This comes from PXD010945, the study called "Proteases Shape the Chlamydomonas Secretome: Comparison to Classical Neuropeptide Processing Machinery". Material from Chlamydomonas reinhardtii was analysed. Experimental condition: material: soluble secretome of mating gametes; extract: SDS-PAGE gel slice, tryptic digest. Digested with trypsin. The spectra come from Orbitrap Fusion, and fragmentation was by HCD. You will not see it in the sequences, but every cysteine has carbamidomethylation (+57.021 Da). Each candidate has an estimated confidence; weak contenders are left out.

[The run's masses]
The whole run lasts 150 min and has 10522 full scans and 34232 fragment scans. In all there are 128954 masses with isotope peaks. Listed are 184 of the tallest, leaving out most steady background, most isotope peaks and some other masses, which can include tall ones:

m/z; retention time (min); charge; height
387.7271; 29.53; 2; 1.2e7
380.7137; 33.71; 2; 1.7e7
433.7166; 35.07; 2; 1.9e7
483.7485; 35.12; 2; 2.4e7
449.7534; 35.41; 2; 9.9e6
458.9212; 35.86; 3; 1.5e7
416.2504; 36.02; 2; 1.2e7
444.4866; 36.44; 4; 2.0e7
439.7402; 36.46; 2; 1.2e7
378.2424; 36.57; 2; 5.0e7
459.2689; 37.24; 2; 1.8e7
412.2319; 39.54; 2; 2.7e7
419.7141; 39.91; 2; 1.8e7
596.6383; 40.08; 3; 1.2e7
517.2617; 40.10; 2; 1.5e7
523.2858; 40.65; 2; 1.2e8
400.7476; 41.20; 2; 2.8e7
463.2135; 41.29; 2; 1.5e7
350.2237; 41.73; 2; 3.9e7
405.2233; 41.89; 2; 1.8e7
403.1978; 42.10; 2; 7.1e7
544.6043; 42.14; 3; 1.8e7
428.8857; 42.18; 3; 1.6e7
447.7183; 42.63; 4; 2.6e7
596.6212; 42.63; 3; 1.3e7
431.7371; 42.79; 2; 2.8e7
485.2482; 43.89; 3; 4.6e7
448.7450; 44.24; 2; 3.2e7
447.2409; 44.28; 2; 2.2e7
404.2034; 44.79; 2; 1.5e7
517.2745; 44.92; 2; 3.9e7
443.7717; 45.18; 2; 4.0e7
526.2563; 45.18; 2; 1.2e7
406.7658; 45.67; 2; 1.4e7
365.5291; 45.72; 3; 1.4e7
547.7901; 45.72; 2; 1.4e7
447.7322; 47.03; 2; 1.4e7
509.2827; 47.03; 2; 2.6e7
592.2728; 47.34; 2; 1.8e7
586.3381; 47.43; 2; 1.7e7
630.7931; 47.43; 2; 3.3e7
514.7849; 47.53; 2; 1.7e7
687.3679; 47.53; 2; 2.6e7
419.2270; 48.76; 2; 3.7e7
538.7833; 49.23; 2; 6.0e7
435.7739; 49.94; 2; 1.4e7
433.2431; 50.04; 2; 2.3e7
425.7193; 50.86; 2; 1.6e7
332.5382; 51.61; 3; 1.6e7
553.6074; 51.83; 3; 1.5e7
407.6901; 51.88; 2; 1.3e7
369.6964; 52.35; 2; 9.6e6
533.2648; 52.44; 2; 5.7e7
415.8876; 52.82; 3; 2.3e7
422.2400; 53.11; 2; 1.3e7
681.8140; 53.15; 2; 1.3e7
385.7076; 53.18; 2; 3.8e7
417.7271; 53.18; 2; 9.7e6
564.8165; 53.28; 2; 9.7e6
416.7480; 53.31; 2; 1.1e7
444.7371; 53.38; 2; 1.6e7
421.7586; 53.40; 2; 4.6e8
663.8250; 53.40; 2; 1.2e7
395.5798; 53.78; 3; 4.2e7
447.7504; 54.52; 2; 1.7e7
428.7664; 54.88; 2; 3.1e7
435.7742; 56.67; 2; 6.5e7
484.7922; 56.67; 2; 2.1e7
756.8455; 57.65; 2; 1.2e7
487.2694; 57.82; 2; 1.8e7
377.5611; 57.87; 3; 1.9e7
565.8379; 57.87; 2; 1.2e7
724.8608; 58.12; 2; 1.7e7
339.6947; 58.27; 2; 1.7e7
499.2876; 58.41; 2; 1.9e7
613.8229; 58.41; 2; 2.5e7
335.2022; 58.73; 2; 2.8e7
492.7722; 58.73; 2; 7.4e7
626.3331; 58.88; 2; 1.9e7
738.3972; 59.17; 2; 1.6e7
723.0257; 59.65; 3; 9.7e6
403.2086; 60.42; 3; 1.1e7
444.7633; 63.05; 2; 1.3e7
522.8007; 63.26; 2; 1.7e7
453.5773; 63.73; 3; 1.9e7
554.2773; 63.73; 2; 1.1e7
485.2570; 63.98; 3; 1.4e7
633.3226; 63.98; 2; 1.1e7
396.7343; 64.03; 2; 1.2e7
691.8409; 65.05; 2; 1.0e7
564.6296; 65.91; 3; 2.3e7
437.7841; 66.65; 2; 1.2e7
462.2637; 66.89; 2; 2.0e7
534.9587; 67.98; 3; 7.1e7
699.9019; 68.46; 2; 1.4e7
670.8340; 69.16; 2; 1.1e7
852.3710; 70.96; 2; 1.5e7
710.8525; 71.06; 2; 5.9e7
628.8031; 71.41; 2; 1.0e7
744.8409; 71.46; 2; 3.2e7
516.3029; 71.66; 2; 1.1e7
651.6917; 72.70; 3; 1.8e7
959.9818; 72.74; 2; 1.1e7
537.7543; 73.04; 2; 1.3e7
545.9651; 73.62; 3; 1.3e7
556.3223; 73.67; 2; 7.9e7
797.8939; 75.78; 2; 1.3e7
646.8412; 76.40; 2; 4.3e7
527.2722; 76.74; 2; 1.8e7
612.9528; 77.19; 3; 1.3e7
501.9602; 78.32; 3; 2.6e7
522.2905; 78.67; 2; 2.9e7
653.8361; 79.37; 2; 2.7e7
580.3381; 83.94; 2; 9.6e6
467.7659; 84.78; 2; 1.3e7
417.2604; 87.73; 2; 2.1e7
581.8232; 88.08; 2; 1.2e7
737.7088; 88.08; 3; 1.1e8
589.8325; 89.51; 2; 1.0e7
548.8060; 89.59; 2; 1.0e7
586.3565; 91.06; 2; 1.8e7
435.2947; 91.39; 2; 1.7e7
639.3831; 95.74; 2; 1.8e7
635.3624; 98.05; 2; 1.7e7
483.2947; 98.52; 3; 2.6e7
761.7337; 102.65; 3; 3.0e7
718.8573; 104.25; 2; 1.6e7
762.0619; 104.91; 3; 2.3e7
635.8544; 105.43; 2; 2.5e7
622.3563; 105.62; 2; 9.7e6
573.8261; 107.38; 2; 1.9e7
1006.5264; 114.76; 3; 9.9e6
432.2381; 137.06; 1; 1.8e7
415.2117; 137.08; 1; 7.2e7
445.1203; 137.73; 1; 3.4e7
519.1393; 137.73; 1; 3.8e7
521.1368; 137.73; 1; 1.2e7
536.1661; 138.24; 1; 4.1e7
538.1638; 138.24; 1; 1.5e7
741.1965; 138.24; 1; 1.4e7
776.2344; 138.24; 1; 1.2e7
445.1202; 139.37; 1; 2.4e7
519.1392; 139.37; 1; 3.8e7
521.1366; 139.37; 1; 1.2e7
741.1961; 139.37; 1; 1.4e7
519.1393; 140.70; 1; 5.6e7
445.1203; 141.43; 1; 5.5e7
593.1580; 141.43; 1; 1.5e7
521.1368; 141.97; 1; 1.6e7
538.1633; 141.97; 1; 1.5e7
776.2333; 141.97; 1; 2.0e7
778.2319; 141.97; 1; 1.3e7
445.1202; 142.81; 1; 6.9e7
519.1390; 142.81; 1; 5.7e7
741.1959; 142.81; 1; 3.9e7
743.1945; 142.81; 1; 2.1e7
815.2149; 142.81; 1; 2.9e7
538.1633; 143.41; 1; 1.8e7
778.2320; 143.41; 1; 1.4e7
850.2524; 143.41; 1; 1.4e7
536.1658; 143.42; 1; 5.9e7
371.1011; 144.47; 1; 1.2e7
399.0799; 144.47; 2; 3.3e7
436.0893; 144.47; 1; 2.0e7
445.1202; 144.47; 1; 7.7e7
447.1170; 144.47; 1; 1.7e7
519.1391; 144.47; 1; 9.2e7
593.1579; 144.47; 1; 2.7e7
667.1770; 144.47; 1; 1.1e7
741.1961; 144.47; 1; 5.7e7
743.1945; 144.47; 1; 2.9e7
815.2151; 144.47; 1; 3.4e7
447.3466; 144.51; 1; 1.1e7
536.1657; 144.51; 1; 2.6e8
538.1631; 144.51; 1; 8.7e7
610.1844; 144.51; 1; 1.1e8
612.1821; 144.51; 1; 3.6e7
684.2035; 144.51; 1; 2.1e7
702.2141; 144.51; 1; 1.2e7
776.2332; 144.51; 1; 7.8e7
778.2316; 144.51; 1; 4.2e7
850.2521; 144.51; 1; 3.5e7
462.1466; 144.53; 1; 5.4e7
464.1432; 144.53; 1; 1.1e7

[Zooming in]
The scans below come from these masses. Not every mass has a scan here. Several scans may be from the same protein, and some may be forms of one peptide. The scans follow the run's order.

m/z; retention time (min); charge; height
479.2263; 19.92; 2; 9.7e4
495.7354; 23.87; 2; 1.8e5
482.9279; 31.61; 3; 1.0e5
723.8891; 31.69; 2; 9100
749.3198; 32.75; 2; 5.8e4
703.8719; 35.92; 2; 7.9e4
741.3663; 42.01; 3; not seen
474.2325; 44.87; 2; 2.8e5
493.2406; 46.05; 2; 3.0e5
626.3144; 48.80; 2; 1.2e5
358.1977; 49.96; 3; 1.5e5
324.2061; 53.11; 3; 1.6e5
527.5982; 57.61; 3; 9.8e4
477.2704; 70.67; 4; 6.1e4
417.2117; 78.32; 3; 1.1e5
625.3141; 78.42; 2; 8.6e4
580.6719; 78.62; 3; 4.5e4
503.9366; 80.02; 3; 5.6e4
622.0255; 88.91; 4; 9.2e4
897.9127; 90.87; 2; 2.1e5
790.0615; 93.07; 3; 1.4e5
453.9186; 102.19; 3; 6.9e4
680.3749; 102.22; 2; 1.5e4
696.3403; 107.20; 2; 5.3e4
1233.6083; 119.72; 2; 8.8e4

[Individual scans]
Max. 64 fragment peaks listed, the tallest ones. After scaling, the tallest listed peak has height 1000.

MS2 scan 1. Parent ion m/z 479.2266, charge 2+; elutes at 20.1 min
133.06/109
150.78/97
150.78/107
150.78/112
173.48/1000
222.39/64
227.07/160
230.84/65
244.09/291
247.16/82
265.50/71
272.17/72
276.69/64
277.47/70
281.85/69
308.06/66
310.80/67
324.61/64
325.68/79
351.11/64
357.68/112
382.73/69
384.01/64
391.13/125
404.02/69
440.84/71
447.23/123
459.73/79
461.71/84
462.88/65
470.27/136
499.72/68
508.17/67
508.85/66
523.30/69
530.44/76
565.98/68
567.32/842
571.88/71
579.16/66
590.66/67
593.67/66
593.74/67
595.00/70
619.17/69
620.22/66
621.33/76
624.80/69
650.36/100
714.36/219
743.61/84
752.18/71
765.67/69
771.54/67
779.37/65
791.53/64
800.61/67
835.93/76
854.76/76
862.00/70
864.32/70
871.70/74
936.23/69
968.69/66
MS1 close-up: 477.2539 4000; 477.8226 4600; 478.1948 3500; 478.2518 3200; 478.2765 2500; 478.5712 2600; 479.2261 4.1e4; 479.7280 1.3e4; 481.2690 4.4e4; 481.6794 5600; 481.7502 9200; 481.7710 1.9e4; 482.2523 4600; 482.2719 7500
Match: DQM[Oxidation]PPTPR
Estimated confidence: 99%
Alternative assignments: none
Source protein: RRM domain-containing protein (CHLRE_07g330300v5, A0A2K3DJU4)
Marked peaks: 227.07 [b_2-NH3] | 244.09 [b_2] | 272.17 [y_2] | 325.68 [y_6-CH4SO^2+] | 357.68 [y_6^2+] | 391.13 [b_3] | 447.23 [precursor-CH4SO^2+] | 470.27 [y_4] | 567.32 [y_5] | 650.36 [y_6-CH4SO] | 714.36 [y_6]

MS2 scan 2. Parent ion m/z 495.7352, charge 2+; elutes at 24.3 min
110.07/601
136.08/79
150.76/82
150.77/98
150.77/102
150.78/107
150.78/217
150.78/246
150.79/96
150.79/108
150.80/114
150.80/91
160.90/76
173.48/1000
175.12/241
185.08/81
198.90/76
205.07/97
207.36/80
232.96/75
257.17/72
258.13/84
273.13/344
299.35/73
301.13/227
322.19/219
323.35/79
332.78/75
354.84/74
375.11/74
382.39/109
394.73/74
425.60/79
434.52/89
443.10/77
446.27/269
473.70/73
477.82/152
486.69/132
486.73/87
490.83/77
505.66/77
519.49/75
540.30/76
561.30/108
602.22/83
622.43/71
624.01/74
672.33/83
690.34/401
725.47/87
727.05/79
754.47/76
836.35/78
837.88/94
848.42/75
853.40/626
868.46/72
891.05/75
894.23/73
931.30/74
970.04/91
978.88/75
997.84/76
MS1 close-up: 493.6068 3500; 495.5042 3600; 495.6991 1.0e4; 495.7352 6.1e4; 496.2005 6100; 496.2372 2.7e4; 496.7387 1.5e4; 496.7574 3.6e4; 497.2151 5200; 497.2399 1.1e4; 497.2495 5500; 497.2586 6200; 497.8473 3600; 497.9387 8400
Match: HYEDLSAR
Estimated confidence: 99%
Alternative assignments: none
Source protein: Nucleoside diphosphate kinase (CHLRE_16g650550v5, A8J9H8)
Marked peaks: 110.07 [H immonium] | 136.08 [Y immonium] | 175.12 [y_1] | 273.13 [a_2] | 301.13 [b_2] | 446.27 [y_4] | 486.73 [precursor-H2O^2+] | 561.30 [y_5] | 672.33 [y_6-H2O] | 690.34 [y_6] | 853.40 [y_7]

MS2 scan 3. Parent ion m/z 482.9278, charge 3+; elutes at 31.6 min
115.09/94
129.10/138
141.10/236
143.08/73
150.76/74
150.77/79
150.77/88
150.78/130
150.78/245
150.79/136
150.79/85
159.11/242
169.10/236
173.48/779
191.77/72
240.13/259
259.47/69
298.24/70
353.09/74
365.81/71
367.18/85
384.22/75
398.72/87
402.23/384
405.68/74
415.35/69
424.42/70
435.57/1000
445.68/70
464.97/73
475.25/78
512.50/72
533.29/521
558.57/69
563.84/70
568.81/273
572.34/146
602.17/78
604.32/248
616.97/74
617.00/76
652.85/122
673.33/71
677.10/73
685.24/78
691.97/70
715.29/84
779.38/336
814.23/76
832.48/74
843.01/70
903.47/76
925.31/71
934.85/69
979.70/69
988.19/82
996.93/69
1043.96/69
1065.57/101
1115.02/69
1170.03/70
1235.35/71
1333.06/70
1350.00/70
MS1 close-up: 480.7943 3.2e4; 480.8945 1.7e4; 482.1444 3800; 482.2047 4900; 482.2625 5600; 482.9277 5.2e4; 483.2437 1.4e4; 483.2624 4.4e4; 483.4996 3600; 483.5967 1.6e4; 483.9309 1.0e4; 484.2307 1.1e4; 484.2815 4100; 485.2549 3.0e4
Match: AAPAAPTASHAVPASK
Estimated confidence: 90%
Alternative assignments: none
Source protein: Uncharacterized protein (CHLRE_03g182450v5, A8JH65)
Marked peaks: 115.09 [a_2] | 129.10 [y_1-H2O] | 143.08 [b_2] | 240.13 [b_3] | 384.22 [y_4-H2O] | 398.72 [y_8^2+] | 402.23 [y_4] | 435.57 [y_14^3+] | 533.29 [y_11^2+] | 568.81 [y_12^2+] | 572.34 [y_6] | 604.32 [y_13^2+] | 652.85 [y_14^2+] | 1065.57 [y_11]

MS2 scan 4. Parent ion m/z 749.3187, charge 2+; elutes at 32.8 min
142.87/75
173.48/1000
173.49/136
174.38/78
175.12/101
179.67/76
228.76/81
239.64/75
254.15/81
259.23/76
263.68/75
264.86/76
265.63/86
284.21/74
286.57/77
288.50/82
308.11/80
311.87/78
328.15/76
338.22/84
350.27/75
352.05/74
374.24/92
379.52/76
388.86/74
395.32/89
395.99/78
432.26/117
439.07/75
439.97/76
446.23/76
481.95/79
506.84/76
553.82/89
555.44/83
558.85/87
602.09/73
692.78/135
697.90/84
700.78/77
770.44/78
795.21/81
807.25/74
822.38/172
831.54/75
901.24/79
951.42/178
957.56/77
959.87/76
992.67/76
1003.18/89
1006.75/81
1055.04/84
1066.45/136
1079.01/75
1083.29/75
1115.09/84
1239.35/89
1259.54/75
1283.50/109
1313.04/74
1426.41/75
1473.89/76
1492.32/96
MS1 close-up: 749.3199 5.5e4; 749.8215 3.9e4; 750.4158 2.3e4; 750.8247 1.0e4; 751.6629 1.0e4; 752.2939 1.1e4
Match: LTGCDECETTGVR
Estimated confidence: 99%
Alternative assignments: none
Source protein: Chloroplast DnaJ-like protein 1 (CDJ1, Q66YD3)
Marked peaks: 175.12 [y_1] | 254.15 [b_3-H2O] | 432.26 [y_4] | 692.78 [y_12^2+] | 822.38 [y_7] | 951.42 [y_8] | 1066.45 [y_9] | 1283.50 [y_11]

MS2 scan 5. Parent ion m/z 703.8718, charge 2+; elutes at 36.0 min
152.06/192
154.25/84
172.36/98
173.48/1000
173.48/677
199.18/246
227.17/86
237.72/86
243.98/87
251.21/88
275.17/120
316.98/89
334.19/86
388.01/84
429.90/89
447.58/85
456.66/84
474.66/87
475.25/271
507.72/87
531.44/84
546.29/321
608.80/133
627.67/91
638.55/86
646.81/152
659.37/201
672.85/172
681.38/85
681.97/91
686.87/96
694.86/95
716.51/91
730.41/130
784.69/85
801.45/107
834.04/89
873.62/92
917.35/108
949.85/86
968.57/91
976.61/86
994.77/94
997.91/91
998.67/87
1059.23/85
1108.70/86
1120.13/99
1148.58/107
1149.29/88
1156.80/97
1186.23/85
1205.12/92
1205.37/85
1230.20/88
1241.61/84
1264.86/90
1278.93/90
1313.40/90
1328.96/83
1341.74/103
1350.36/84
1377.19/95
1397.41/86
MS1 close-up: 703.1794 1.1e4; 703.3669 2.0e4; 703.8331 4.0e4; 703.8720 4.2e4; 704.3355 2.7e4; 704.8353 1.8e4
Match: IIFIDGAMGTQIQ
Estimated confidence: 65%
Alternative assignments: none
Source protein: methionine synthase (CHLRE_06g250902v5, A0A2K3DLZ7), if the peptide is right
Marked peaks: 199.18 [a_2] | 227.17 [b_2] | 546.29 [y_5] | 659.37 [b_6] | 694.86 [precursor-H2O^2+] | 730.41 [b_7]

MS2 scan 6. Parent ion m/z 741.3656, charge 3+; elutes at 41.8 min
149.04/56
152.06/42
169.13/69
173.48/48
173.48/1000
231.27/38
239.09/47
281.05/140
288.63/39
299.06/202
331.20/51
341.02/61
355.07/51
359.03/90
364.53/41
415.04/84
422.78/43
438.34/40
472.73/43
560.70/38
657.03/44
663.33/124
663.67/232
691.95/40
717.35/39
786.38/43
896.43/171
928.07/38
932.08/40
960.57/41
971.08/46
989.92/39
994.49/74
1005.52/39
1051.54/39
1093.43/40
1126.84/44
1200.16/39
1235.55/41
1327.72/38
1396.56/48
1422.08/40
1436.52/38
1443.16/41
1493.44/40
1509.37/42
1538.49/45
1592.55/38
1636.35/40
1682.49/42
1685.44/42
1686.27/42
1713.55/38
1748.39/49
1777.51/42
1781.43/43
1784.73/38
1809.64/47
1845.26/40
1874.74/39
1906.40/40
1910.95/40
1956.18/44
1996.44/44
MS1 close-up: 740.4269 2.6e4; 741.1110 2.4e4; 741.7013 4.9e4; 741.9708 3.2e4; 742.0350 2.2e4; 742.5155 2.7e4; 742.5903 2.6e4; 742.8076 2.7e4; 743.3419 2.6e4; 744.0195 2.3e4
Match: YAPVSDTNRPPGSVPTDHPSK
Estimated confidence: 60%
Alternative assignments: none
Source protein: Uncharacterized protein (CHLRE_03g144647v5, A0A2K3DV67), if the peptide is right
Marked peaks: 331.20 [y_3] | 663.33 [y_19^3+] | 663.67 [y_19^3+ M+1] | 896.43 [y_17^2+] | 994.49 [y_19^2+]

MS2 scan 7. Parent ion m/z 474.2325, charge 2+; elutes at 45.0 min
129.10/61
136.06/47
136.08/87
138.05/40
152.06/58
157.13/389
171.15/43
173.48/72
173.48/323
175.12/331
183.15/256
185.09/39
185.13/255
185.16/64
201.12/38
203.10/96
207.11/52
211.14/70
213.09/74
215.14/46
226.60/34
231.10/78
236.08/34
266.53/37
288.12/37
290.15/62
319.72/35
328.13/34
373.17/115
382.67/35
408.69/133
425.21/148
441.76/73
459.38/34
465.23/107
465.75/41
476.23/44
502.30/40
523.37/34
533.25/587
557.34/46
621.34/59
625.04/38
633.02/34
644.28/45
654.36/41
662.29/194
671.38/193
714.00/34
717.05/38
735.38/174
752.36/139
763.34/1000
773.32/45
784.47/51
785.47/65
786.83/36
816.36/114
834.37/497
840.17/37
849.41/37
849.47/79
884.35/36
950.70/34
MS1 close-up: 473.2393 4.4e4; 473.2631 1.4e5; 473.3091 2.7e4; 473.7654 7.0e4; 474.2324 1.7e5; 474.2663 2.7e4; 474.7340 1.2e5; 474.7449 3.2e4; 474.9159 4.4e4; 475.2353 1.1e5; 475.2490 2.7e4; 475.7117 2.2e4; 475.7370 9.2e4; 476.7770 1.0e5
Match: IATEGWDR
Estimated confidence: 99%
Alternative assignments: none
Source protein: Uncharacterized protein (CHLRE_03g144647v5, A0A2K3DV67)
Marked peaks: 157.13 [a_2] | 175.12 [y_1] | 185.13 [b_2] | 203.10 [internal TE-CO] | 213.09 [internal TE-H2O] | 231.10 [internal TE] | 288.12 [internal TEG] | 290.15 [y_2] | 373.17 [y_6-H2O^2+] | 408.69 [y_7-H2O^2+] | 465.23 [precursor-H2O^2+] | 476.23 [y_3] | 533.25 [y_4] | 644.28 [y_5-H2O] | 662.29 [y_5] | 763.34 [y_6] | 816.36 [y_7-H2O] | 834.37 [y_7]

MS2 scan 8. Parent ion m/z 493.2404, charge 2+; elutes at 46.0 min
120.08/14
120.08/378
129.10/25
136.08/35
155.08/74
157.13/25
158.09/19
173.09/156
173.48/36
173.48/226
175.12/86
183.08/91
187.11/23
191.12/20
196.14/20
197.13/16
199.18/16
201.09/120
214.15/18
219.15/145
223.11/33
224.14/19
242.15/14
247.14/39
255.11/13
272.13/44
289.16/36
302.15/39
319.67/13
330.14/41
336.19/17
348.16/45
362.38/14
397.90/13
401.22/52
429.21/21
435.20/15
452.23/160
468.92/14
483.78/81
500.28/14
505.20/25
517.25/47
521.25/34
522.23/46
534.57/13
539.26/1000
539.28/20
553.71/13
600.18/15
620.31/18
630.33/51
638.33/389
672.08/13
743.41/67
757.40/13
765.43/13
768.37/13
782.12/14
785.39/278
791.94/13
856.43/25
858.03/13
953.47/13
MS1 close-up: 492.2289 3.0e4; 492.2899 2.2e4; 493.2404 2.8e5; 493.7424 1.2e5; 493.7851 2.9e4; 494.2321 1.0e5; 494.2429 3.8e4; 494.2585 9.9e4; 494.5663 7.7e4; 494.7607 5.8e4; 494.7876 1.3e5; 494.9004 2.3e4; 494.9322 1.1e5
Match: EAFVSYNR
Estimated confidence: 99%
Alternative assignments: none
Source protein: RRM domain-containing protein (CHLRE_07g330300v5, A0A2K3DJU4)
Marked peaks: 120.08 [F immonium] | 136.08 [Y immonium] | 158.09 [y_1-NH3] | 173.09 [a_2] | 175.12 [y_1] | 183.08 [b_2-H2O] | 187.11 [internal VS] | 201.09 [b_2] | 219.15 [internal FV-CO] | 247.14 [internal FV] | 272.13 [y_2-NH3] | 289.16 [y_2] | 319.67 [y_5^2+] | 330.14 [b_3-H2O] | 348.16 [b_3] | 429.21 [b_4-H2O] | 435.20 [y_3-NH3] | 452.23 [y_3] | 521.25 [y_4-H2O] | 522.23 [y_4-NH3] | 539.26 [y_4] | 620.31 [y_5-H2O] | 638.33 [y_5] | 768.37 [y_6-NH3] | 785.39 [y_6] | 856.43 [y_7]

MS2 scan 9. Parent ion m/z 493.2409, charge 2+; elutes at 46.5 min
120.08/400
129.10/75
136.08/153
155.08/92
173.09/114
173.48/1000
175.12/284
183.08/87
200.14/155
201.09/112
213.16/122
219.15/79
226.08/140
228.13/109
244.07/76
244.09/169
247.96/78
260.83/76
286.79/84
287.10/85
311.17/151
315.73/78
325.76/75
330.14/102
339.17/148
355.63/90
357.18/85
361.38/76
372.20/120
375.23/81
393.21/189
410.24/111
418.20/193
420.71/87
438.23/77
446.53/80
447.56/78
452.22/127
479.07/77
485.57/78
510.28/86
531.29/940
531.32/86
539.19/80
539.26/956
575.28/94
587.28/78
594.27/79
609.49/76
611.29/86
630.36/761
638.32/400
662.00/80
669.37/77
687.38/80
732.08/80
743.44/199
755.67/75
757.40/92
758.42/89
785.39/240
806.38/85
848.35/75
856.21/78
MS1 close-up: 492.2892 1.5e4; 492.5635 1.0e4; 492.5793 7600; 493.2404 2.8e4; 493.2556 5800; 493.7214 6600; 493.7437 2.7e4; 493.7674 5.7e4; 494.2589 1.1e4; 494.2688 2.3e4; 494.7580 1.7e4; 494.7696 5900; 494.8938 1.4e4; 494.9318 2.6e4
Same precursor as scan 8. The peaks in common include scan 8's b_2, y_1, y_3, y_4, y_5 and y_6.
Match: EAFVSYNR
Estimated confidence: 99%
Alternative assignments: none
Source protein: RRM domain-containing protein (CHLRE_07g330300v5, A0A2K3DJU4)
Marked peaks: 120.08 [F immonium] | 136.08 [Y immonium] | 173.09 [a_2] | 175.12 [y_1] | 183.08 [b_2-H2O] | 201.09 [b_2] | 330.14 [b_3-H2O] | 452.22 [y_3] | 539.26 [y_4] | 638.32 [y_5] | 785.39 [y_6]
Probably co-isolated: ENLVINER [z=2] - 244.09 [b_2] | 357.18 [b_3] | 418.20 [y_3] | 531.29 [y_4] | 630.36 [y_5] | 743.44 [y_6]

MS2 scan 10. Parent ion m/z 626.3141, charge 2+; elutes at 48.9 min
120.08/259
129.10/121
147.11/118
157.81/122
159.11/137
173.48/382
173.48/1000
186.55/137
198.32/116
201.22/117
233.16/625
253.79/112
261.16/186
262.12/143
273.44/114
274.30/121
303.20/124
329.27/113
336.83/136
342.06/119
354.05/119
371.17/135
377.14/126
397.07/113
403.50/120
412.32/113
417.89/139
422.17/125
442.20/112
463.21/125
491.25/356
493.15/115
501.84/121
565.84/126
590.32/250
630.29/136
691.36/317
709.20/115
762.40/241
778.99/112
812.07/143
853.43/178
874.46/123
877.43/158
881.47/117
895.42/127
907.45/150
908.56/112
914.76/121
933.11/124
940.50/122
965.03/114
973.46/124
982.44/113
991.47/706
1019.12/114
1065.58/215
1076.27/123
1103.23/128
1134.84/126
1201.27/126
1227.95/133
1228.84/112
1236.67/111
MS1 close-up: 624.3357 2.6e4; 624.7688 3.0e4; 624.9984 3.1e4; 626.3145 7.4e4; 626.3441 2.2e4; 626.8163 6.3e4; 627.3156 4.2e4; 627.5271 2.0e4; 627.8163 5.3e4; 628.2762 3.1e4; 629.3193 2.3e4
Match: IFNDATVGSEAK
Estimated confidence: 99%
Alternative assignments: none
Source protein: methionine synthase (CHLRE_06g250902v5, A0A2K3DLZ7)
Marked peaks: 120.08 [F immonium] | 129.10 [y_1-H2O] | 147.11 [y_1] | 233.16 [a_2] | 261.16 [b_2] | 377.14 [internal FND] | 491.25 [y_5] | 590.32 [y_6] | 691.36 [y_7] | 762.40 [y_8] | 877.43 [y_9] | 973.46 [y_10-H2O] | 991.47 [y_10]

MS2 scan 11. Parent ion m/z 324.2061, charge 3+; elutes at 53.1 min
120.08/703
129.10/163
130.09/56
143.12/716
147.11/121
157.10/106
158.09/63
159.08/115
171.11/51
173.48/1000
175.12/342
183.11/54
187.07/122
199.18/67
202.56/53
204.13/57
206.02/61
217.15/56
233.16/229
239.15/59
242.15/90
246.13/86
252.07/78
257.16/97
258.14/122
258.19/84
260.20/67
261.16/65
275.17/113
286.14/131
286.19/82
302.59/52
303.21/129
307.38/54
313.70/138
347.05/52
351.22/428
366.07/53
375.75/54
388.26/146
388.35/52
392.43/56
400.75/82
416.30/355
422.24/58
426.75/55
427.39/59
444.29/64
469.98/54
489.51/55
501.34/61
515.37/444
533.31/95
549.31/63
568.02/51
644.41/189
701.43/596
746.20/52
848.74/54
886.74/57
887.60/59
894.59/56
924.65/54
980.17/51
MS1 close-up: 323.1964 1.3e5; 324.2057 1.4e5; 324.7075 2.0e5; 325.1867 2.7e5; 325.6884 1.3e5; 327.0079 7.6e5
Match: GLVGEVIKR
Estimated confidence: 99%
Alternative assignments: none
Source protein: Nucleoside diphosphate kinase (CHLRE_16g650550v5, A8J9H8)
Marked peaks: 129.10 [internal VG-CO] | 143.12 [a_2] | 157.10 [internal VG] | 158.09 [y_1-NH3] | 159.08 [internal GE-CO] | 171.11 [b_2] | 175.12 [y_1] | 187.07 [internal GE] | 258.19 [y_4^2+] | 286.14 [internal VGE] | 286.19 [y_2-NH3] | 303.21 [y_2] | 313.70 [y_5-H2O^2+] | 351.22 [y_6^2+] | 400.75 [y_7^2+] | 416.30 [y_3] | 515.37 [y_4] | 644.41 [y_5] | 701.43 [y_6]

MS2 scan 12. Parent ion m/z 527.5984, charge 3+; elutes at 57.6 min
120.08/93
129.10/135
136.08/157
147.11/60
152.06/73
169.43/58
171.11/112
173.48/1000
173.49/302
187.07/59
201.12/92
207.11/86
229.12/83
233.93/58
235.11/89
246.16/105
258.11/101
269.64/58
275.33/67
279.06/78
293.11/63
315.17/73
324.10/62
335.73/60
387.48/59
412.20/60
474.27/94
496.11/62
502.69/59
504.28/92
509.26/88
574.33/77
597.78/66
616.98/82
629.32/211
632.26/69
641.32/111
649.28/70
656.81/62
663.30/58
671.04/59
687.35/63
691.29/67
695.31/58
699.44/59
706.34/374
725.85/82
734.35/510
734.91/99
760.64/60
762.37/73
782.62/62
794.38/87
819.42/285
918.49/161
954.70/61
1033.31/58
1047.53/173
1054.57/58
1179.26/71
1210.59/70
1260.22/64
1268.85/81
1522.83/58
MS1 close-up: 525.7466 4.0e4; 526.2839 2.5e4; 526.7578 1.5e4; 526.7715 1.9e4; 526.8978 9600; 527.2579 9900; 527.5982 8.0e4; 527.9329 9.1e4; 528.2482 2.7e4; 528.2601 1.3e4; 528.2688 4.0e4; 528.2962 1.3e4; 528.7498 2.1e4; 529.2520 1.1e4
Match: IGEAYEVLSDDNKK
Estimated confidence: 99%
Alternative assignments: none
Source protein: Chloroplast DnaJ-like protein 1 (CDJ1, Q66YD3)
Marked peaks: 129.10 [y_1-H2O] | 136.08 [Y immonium] | 147.11 [y_1] | 171.11 [b_2] | 258.11 [internal GEA] | 504.28 [y_4] | 641.32 [y_11^2+] | 663.30 [b_6] | 706.34 [y_6] | 734.35 [y_13^2+] | 762.37 [b_7] | 819.42 [y_7] | 918.49 [y_8] | 1047.53 [y_9] | 1210.59 [y_10]

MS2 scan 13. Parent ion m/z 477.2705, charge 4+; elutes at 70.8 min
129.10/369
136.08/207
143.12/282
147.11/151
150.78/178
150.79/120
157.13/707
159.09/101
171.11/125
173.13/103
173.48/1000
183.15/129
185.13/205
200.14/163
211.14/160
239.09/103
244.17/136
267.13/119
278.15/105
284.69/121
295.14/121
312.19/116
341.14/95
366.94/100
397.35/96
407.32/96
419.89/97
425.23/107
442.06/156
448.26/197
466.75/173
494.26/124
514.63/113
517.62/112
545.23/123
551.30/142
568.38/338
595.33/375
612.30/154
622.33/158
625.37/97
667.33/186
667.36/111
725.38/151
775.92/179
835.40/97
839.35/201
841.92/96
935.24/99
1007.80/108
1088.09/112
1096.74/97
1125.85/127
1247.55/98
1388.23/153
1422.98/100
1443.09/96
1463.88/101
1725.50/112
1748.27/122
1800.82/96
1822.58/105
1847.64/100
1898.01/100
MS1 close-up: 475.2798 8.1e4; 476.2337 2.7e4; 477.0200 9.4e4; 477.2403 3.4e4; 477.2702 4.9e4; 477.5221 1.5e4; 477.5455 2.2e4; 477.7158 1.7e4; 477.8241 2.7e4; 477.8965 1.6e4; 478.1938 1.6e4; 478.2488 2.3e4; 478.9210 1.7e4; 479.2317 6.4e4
Match: ALAVDWKDPVNQPVKPK picked at isotope +1
Estimated confidence: 85%
Alternative assignments: none
Source protein: methionine synthase (CHLRE_06g250902v5, A0A2K3DLZ7)
Marked peaks: 129.10 [y_1-H2O] | 147.11 [y_1] | 157.13 [a_2] | 159.09 [W immonium] | 185.13 [b_2] | 244.17 [y_2] | 284.69 [y_5^2+] | 517.62 [y_13^3+] | 545.23 [internal DWKD] | 568.38 [y_5] | 625.37 [y_11^2+] | 775.92 [y_13^2+]

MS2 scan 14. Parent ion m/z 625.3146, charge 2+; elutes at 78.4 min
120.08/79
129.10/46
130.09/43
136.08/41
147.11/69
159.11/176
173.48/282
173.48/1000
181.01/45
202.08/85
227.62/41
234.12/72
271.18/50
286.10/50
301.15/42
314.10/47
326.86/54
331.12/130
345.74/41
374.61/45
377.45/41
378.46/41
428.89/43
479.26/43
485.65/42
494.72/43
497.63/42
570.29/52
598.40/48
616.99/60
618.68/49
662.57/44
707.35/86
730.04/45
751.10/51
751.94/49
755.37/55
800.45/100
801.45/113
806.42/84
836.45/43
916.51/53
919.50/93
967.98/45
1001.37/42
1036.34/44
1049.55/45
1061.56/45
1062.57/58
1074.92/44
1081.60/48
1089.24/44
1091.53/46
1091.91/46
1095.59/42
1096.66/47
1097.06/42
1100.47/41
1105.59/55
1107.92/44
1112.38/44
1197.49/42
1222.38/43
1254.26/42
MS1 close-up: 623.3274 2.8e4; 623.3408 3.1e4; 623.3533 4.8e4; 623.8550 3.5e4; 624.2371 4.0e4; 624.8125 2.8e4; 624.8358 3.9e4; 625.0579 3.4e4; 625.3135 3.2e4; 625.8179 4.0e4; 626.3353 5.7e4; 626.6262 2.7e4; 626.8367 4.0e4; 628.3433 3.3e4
Match: SNEIVHEFFK
Estimated confidence: 99%
Alternative assignments: none
Source protein: Uncharacterized protein (CHLRE_16g661550v5, A0A2K3CTM5)
Marked peaks: 120.08 [F immonium] | 129.10 [y_1-H2O] | 130.09 [y_1-NH3] | 147.11 [y_1] | 202.08 [b_2] | 314.10 [b_3-NH3] | 331.12 [b_3] | 570.29 [y_4] | 707.35 [y_5] | 806.42 [y_6] | 919.50 [y_7]

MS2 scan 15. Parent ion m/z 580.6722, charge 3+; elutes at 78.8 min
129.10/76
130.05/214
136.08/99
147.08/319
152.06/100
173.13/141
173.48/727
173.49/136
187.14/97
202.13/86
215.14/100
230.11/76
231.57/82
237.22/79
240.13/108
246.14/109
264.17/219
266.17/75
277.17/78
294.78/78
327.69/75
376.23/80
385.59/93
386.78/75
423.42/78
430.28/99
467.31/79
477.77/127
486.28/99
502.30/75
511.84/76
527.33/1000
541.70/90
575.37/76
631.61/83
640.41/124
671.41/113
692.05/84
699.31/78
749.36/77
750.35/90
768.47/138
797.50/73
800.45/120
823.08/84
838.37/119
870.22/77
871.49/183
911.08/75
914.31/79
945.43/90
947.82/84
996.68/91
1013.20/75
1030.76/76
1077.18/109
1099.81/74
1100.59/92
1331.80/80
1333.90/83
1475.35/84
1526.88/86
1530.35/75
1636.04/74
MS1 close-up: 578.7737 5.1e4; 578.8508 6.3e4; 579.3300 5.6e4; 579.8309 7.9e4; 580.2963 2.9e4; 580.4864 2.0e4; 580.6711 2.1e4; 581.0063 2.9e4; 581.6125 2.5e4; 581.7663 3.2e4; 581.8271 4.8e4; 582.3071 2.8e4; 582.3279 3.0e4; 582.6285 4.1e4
Match: no confident match

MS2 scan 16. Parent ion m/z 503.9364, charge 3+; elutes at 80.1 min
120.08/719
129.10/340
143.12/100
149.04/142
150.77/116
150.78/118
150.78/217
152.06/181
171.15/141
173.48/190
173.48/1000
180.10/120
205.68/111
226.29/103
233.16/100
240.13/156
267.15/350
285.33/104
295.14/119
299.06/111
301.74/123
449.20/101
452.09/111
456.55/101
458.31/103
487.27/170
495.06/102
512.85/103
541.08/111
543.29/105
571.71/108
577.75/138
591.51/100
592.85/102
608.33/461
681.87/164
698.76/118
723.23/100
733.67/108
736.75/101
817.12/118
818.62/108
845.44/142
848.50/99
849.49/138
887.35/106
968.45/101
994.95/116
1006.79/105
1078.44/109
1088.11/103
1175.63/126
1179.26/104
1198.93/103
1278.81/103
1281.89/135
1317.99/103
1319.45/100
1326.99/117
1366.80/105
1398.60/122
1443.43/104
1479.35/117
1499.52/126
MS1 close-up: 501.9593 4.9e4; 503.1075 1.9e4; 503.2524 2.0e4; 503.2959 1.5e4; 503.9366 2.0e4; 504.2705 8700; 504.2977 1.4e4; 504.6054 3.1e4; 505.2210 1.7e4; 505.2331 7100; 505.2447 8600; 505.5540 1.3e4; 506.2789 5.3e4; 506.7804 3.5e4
Match: FFIEKEEEAVIR
Estimated confidence: 90%
Alternative assignments: none
Source protein: SPX domain-containing protein (CHLRE_07g325950v5, A0A2K3DJJ4)
Marked peaks: 120.08 [F immonium] | 267.15 [a_2] | 295.14 [b_2] | 458.31 [y_4] | 487.27 [y_8^2+] | 608.33 [y_10^2+] | 681.87 [y_11^2+] | 845.44 [y_7]

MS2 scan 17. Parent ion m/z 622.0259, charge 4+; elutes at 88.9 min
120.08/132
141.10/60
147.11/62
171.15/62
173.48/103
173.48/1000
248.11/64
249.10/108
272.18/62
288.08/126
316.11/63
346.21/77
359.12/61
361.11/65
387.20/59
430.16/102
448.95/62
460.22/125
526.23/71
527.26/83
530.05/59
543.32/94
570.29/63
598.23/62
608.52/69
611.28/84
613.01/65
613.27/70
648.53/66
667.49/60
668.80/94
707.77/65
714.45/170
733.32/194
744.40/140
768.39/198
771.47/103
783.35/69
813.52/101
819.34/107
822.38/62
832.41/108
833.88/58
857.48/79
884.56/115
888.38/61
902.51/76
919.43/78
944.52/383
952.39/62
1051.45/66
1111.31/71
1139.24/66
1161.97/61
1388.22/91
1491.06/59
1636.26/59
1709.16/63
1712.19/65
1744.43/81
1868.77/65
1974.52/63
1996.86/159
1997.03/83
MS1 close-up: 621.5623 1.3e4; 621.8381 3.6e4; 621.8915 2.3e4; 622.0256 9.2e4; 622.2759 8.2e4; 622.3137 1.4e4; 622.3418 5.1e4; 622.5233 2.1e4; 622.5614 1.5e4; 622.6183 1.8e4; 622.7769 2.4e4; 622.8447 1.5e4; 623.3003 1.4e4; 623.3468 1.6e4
Match: QHFSDFGTVEDAVVM[Oxidation]YDHENK picked at isotope +1
Estimated confidence: 90%
Alternative assignments: none
Source protein: RRM domain-containing protein (CHLRE_07g330300v5, A0A2K3DJU4)
Marked peaks: 120.08 [F immonium] | 147.11 [y_1] | 248.11 [b_2-H2O] | 249.10 [b_2-NH3] | 526.23 [y_8^2+] | 527.26 [y_4] | 598.23 [b_5-NH3] | 611.28 [y_10^2+] | 668.80 [y_11^2+] | 733.32 [y_12^2+] | 819.34 [b_7] | 888.38 [y_7-CH4SO] | 952.39 [y_7] | 1051.45 [y_8]

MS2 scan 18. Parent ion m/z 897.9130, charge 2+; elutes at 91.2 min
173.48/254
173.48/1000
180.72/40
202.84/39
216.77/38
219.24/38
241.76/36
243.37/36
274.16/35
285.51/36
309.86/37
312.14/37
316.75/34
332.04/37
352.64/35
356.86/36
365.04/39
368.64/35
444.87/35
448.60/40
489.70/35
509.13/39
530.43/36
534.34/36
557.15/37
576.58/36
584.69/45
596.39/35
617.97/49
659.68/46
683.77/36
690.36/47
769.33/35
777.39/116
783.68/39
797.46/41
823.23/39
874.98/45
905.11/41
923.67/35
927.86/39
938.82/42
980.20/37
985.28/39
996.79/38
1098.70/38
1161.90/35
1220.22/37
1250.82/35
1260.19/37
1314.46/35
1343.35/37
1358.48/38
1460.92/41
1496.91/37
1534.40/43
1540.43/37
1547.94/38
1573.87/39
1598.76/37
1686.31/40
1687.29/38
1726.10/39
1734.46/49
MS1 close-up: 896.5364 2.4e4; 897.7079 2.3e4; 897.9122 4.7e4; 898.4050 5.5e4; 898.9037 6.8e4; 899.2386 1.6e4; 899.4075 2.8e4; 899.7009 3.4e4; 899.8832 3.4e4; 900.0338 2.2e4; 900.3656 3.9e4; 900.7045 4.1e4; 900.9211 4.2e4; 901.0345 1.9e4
Match: none found

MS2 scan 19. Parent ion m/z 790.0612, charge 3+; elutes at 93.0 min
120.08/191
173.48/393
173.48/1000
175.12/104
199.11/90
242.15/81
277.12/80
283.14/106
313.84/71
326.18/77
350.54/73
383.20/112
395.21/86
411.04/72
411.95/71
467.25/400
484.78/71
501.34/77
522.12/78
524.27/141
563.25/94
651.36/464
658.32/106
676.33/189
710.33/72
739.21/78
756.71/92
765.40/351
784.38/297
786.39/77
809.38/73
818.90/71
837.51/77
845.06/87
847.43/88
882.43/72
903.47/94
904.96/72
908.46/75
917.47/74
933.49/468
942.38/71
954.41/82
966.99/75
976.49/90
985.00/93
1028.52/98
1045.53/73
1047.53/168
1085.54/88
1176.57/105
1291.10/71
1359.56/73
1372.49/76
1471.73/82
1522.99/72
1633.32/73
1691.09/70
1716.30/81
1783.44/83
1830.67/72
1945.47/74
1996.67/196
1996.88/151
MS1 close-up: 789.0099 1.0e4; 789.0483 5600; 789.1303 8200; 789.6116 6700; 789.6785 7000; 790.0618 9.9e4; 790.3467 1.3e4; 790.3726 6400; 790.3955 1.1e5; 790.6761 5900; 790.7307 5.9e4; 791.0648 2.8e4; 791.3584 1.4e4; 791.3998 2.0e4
Match: TPNSYILQQFENPANPEIHR
Estimated confidence: 99%
Alternative assignments: none
Source protein: Cysteine synthase (CHLRE_03g172850v5, A0A2K3DX63)
Marked peaks: 120.08 [F immonium] | 175.12 [y_1] | 199.11 [b_2] | 242.15 [internal LQ] | 277.12 [internal FE] | 283.14 [internal NPA] | 326.18 [y_5^2+] | 383.20 [y_6^2+] | 467.25 [y_8^2+] | 524.27 [y_9^2+] | 563.25 [b_5] | 651.36 [y_5] | 658.32 [b_6-H2O] | 676.33 [b_6] | 765.40 [y_6] | 784.38 [precursor-NH3^3+] | 903.47 [y_15^2+] | 917.47 [b_8] | 933.49 [y_8] | 976.49 [y_16-NH3^2+] | 985.00 [y_16^2+] | 1028.52 [y_17^2+] | 1045.53 [b_9] | 1047.53 [y_9] | 1085.54 [y_18^2+] | 1176.57 [y_10]

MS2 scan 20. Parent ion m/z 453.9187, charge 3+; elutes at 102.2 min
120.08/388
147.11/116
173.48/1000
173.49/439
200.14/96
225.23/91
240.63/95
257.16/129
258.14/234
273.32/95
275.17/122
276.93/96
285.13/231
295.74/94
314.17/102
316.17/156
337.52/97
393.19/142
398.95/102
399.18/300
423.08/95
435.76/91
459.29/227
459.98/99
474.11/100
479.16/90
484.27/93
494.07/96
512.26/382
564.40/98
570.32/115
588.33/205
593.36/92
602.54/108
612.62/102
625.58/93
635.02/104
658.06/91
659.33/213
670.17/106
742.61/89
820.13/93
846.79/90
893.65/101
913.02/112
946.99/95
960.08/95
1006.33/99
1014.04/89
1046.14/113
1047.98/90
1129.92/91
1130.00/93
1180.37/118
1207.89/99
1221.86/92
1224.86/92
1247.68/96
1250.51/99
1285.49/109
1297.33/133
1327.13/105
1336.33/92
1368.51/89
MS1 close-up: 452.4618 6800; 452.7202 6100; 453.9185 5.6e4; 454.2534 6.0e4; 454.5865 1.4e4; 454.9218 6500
Match: FHNLFLEALQK
Estimated confidence: 99%
Alternative assignments: none
Source protein: Flavodoxin-like domain-containing protein (CHLRE_16g691800v5, A0A2K3CSH6)
Marked peaks: 120.08 [F immonium] | 147.11 [y_1] | 257.16 [y_2-H2O] | 258.14 [y_2-NH3] | 275.17 [y_2] | 285.13 [b_2] | 314.17 [internal LEA] | 399.18 [b_3] | 459.29 [y_4] | 484.27 [a_4] | 512.26 [b_4] | 570.32 [y_5-H2O] | 588.33 [y_5] | 659.33 [b_5]

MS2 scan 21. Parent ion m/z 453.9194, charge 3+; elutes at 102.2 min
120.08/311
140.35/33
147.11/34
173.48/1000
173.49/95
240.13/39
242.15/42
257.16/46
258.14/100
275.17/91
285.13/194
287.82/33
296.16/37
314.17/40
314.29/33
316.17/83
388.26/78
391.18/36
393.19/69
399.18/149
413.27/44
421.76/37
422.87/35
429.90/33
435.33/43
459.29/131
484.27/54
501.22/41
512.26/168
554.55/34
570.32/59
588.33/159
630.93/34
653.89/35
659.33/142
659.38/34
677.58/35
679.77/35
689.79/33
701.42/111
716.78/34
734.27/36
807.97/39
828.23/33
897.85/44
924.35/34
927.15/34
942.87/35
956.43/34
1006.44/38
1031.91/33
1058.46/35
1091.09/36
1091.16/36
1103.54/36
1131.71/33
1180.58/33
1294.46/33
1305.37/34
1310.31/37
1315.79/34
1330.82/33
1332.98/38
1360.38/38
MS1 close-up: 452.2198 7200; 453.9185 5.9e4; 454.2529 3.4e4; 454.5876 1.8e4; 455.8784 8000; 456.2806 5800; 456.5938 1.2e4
The same precursor as scan 20 and at about the same time. Recurring here: scan 20's b_2, b_3, b_4, b_5, y_1, y_2, y_4 and y_5.
Match: FHNLFLEALQK
Estimated confidence: 99%
Alternative assignments: none
Source protein: Flavodoxin-like domain-containing protein (CHLRE_16g691800v5, A0A2K3CSH6)
Marked peaks: 120.08 [F immonium] | 147.11 [y_1] | 257.16 [y_2-H2O] | 258.14 [y_2-NH3] | 275.17 [y_2] | 285.13 [b_2] | 296.16 [internal LEA-H2O] | 314.17 [internal LEA] | 388.26 [y_3] | 399.18 [b_3] | 459.29 [y_4] | 484.27 [a_4] | 512.26 [b_4] | 570.32 [y_5-H2O] | 588.33 [y_5] | 659.33 [b_5] | 701.42 [y_6]

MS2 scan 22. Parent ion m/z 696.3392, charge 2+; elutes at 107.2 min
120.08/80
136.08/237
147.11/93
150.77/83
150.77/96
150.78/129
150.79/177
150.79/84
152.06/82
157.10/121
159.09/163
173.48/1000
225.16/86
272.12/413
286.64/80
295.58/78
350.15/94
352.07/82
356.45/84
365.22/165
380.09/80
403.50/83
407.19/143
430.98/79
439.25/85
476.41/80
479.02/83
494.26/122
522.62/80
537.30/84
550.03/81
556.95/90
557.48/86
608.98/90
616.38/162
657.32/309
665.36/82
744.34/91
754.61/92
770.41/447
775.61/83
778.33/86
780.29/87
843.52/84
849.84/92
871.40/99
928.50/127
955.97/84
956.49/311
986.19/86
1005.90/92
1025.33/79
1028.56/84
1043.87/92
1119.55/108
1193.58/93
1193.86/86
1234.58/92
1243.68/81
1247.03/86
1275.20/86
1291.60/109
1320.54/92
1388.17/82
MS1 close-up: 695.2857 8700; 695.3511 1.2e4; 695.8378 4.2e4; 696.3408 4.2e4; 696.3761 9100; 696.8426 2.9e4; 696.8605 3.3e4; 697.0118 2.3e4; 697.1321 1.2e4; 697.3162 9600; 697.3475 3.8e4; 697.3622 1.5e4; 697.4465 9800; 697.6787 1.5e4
Match: VGDYWIYEFAK picked at isotope +1
Estimated confidence: 99%
Alternative assignments: none
Source protein: Uncharacterized protein (CHLRE_16g661550v5, A0A2K3CTM5)
Marked peaks: 120.08 [F immonium] | 136.08 [Y immonium] | 147.11 [y_1] | 157.10 [b_2] | 159.09 [W immonium] | 272.12 [b_3] | 365.22 [y_3] | 494.26 [y_4] | 657.32 [y_5] | 770.41 [y_6] | 956.49 [y_7] | 1119.55 [y_8] | 1234.58 [y_9] | 1291.60 [y_10]

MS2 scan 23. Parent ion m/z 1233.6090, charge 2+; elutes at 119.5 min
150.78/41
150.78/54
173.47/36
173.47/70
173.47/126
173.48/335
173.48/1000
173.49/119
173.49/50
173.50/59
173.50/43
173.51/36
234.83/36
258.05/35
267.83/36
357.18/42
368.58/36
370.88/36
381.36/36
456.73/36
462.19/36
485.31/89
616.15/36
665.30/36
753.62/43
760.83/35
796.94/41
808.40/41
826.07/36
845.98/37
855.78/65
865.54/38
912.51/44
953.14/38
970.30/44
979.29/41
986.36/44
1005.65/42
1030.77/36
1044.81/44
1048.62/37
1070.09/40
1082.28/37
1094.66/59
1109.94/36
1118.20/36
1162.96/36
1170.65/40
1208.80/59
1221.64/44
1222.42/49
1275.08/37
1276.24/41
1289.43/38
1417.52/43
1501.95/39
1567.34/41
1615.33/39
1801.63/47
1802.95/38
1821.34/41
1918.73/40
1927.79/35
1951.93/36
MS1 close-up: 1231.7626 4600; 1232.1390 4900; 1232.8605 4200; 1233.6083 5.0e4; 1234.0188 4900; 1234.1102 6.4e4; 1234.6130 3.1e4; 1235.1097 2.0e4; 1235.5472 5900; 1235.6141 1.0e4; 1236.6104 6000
Match: no reliable match

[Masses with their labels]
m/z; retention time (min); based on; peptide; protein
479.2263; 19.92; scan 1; DQM[Oxidation]PPTPR; RRM domain-containing protein (A0A2K3DJU4)
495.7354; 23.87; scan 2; HYEDLSAR; Nucleoside diphosphate kinase (A8J9H8)
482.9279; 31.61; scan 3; AAPAAPTASHAVPASK; Uncharacterized protein (A8JH65)
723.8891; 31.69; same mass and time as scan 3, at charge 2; AAPAAPTASHAVPASK; Uncharacterized protein (A8JH65)
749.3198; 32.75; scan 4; LTGCDECETTGVR; CDJ1
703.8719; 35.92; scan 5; IIFIDGAMGTQIQ (uncertain); methionine synthase (A0A2K3DLZ7), if the peptide is right
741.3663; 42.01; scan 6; YAPVSDTNRPPGSVPTDHPSK (uncertain); Uncharacterized protein (A0A2K3DV67), if the peptide is right
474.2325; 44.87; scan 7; IATEGWDR; Uncharacterized protein (A0A2K3DV67)
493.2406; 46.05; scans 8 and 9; EAFVSYNR; RRM domain-containing protein (A0A2K3DJU4)
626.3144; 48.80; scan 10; IFNDATVGSEAK; methionine synthase (A0A2K3DLZ7)
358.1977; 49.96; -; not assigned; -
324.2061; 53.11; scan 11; GLVGEVIKR; Nucleoside diphosphate kinase (A8J9H8)
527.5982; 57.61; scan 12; IGEAYEVLSDDNKK; CDJ1
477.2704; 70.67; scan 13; ALAVDWKDPVNQPVKPK picked at isotope +1; methionine synthase (A0A2K3DLZ7)
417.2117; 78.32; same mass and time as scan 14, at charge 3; SNEIVHEFFK; Uncharacterized protein (A0A2K3CTM5)
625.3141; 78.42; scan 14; SNEIVHEFFK; Uncharacterized protein (A0A2K3CTM5)
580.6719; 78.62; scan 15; not assigned; -
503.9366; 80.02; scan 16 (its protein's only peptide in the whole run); FFIEKEEEAVIR; SPX domain-containing protein (A0A2K3DJJ4) (rests on one peptide)
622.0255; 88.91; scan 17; QHFSDFGTVEDAVVM[Oxidation]YDHENK picked at isotope +1; RRM domain-containing protein (A0A2K3DJU4)
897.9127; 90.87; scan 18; not assigned; -
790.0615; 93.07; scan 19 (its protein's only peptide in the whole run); TPNSYILQQFENPANPEIHR; Cysteine synthase (A0A2K3DX63) (rests on one peptide)
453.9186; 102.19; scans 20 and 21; FHNLFLEALQK; Flavodoxin-like domain-containing protein (A0A2K3CSH6)
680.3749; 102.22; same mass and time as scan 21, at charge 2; FHNLFLEALQK; Flavodoxin-like domain-containing protein (A0A2K3CSH6)
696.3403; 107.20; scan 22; VGDYWIYEFAK picked at isotope +1; Uncharacterized protein (A0A2K3CTM5)
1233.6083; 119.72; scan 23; not assigned; -

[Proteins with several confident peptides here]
- Scans 1, 8, 9 and 17: 3 peptides of RRM domain-containing protein (CHLRE_07g330300v5, A0A2K3DJU4). These scans cover residues 41-48, 125-145 and 187-194 of its 454 residues.
- Scans 2 and 11: 2 peptides of Nucleoside diphosphate kinase (CHLRE_16g650550v5, A8J9H8). These scans cover residues 18-26 and 50-57 of its 150 residues.
- Scans 4 and 12: 2 peptides of Chloroplast DnaJ-like protein 1 (CDJ1, Q66YD3). These scans cover residues 92-105 and 197-209 of its 418 residues.
- Scans 10 and 13: 2 peptides of methionine synthase (CHLRE_06g250902v5, A0A2K3DLZ7). These scans cover residues 2131-2147 and 2189-2200 of its 2453 residues. Scan 5 may belong here too.
- Scans 14 and 22: 2 peptides of Uncharacterized protein (CHLRE_16g661550v5, A0A2K3CTM5). These scans cover residues 122-132 and 141-150 of its 312 residues.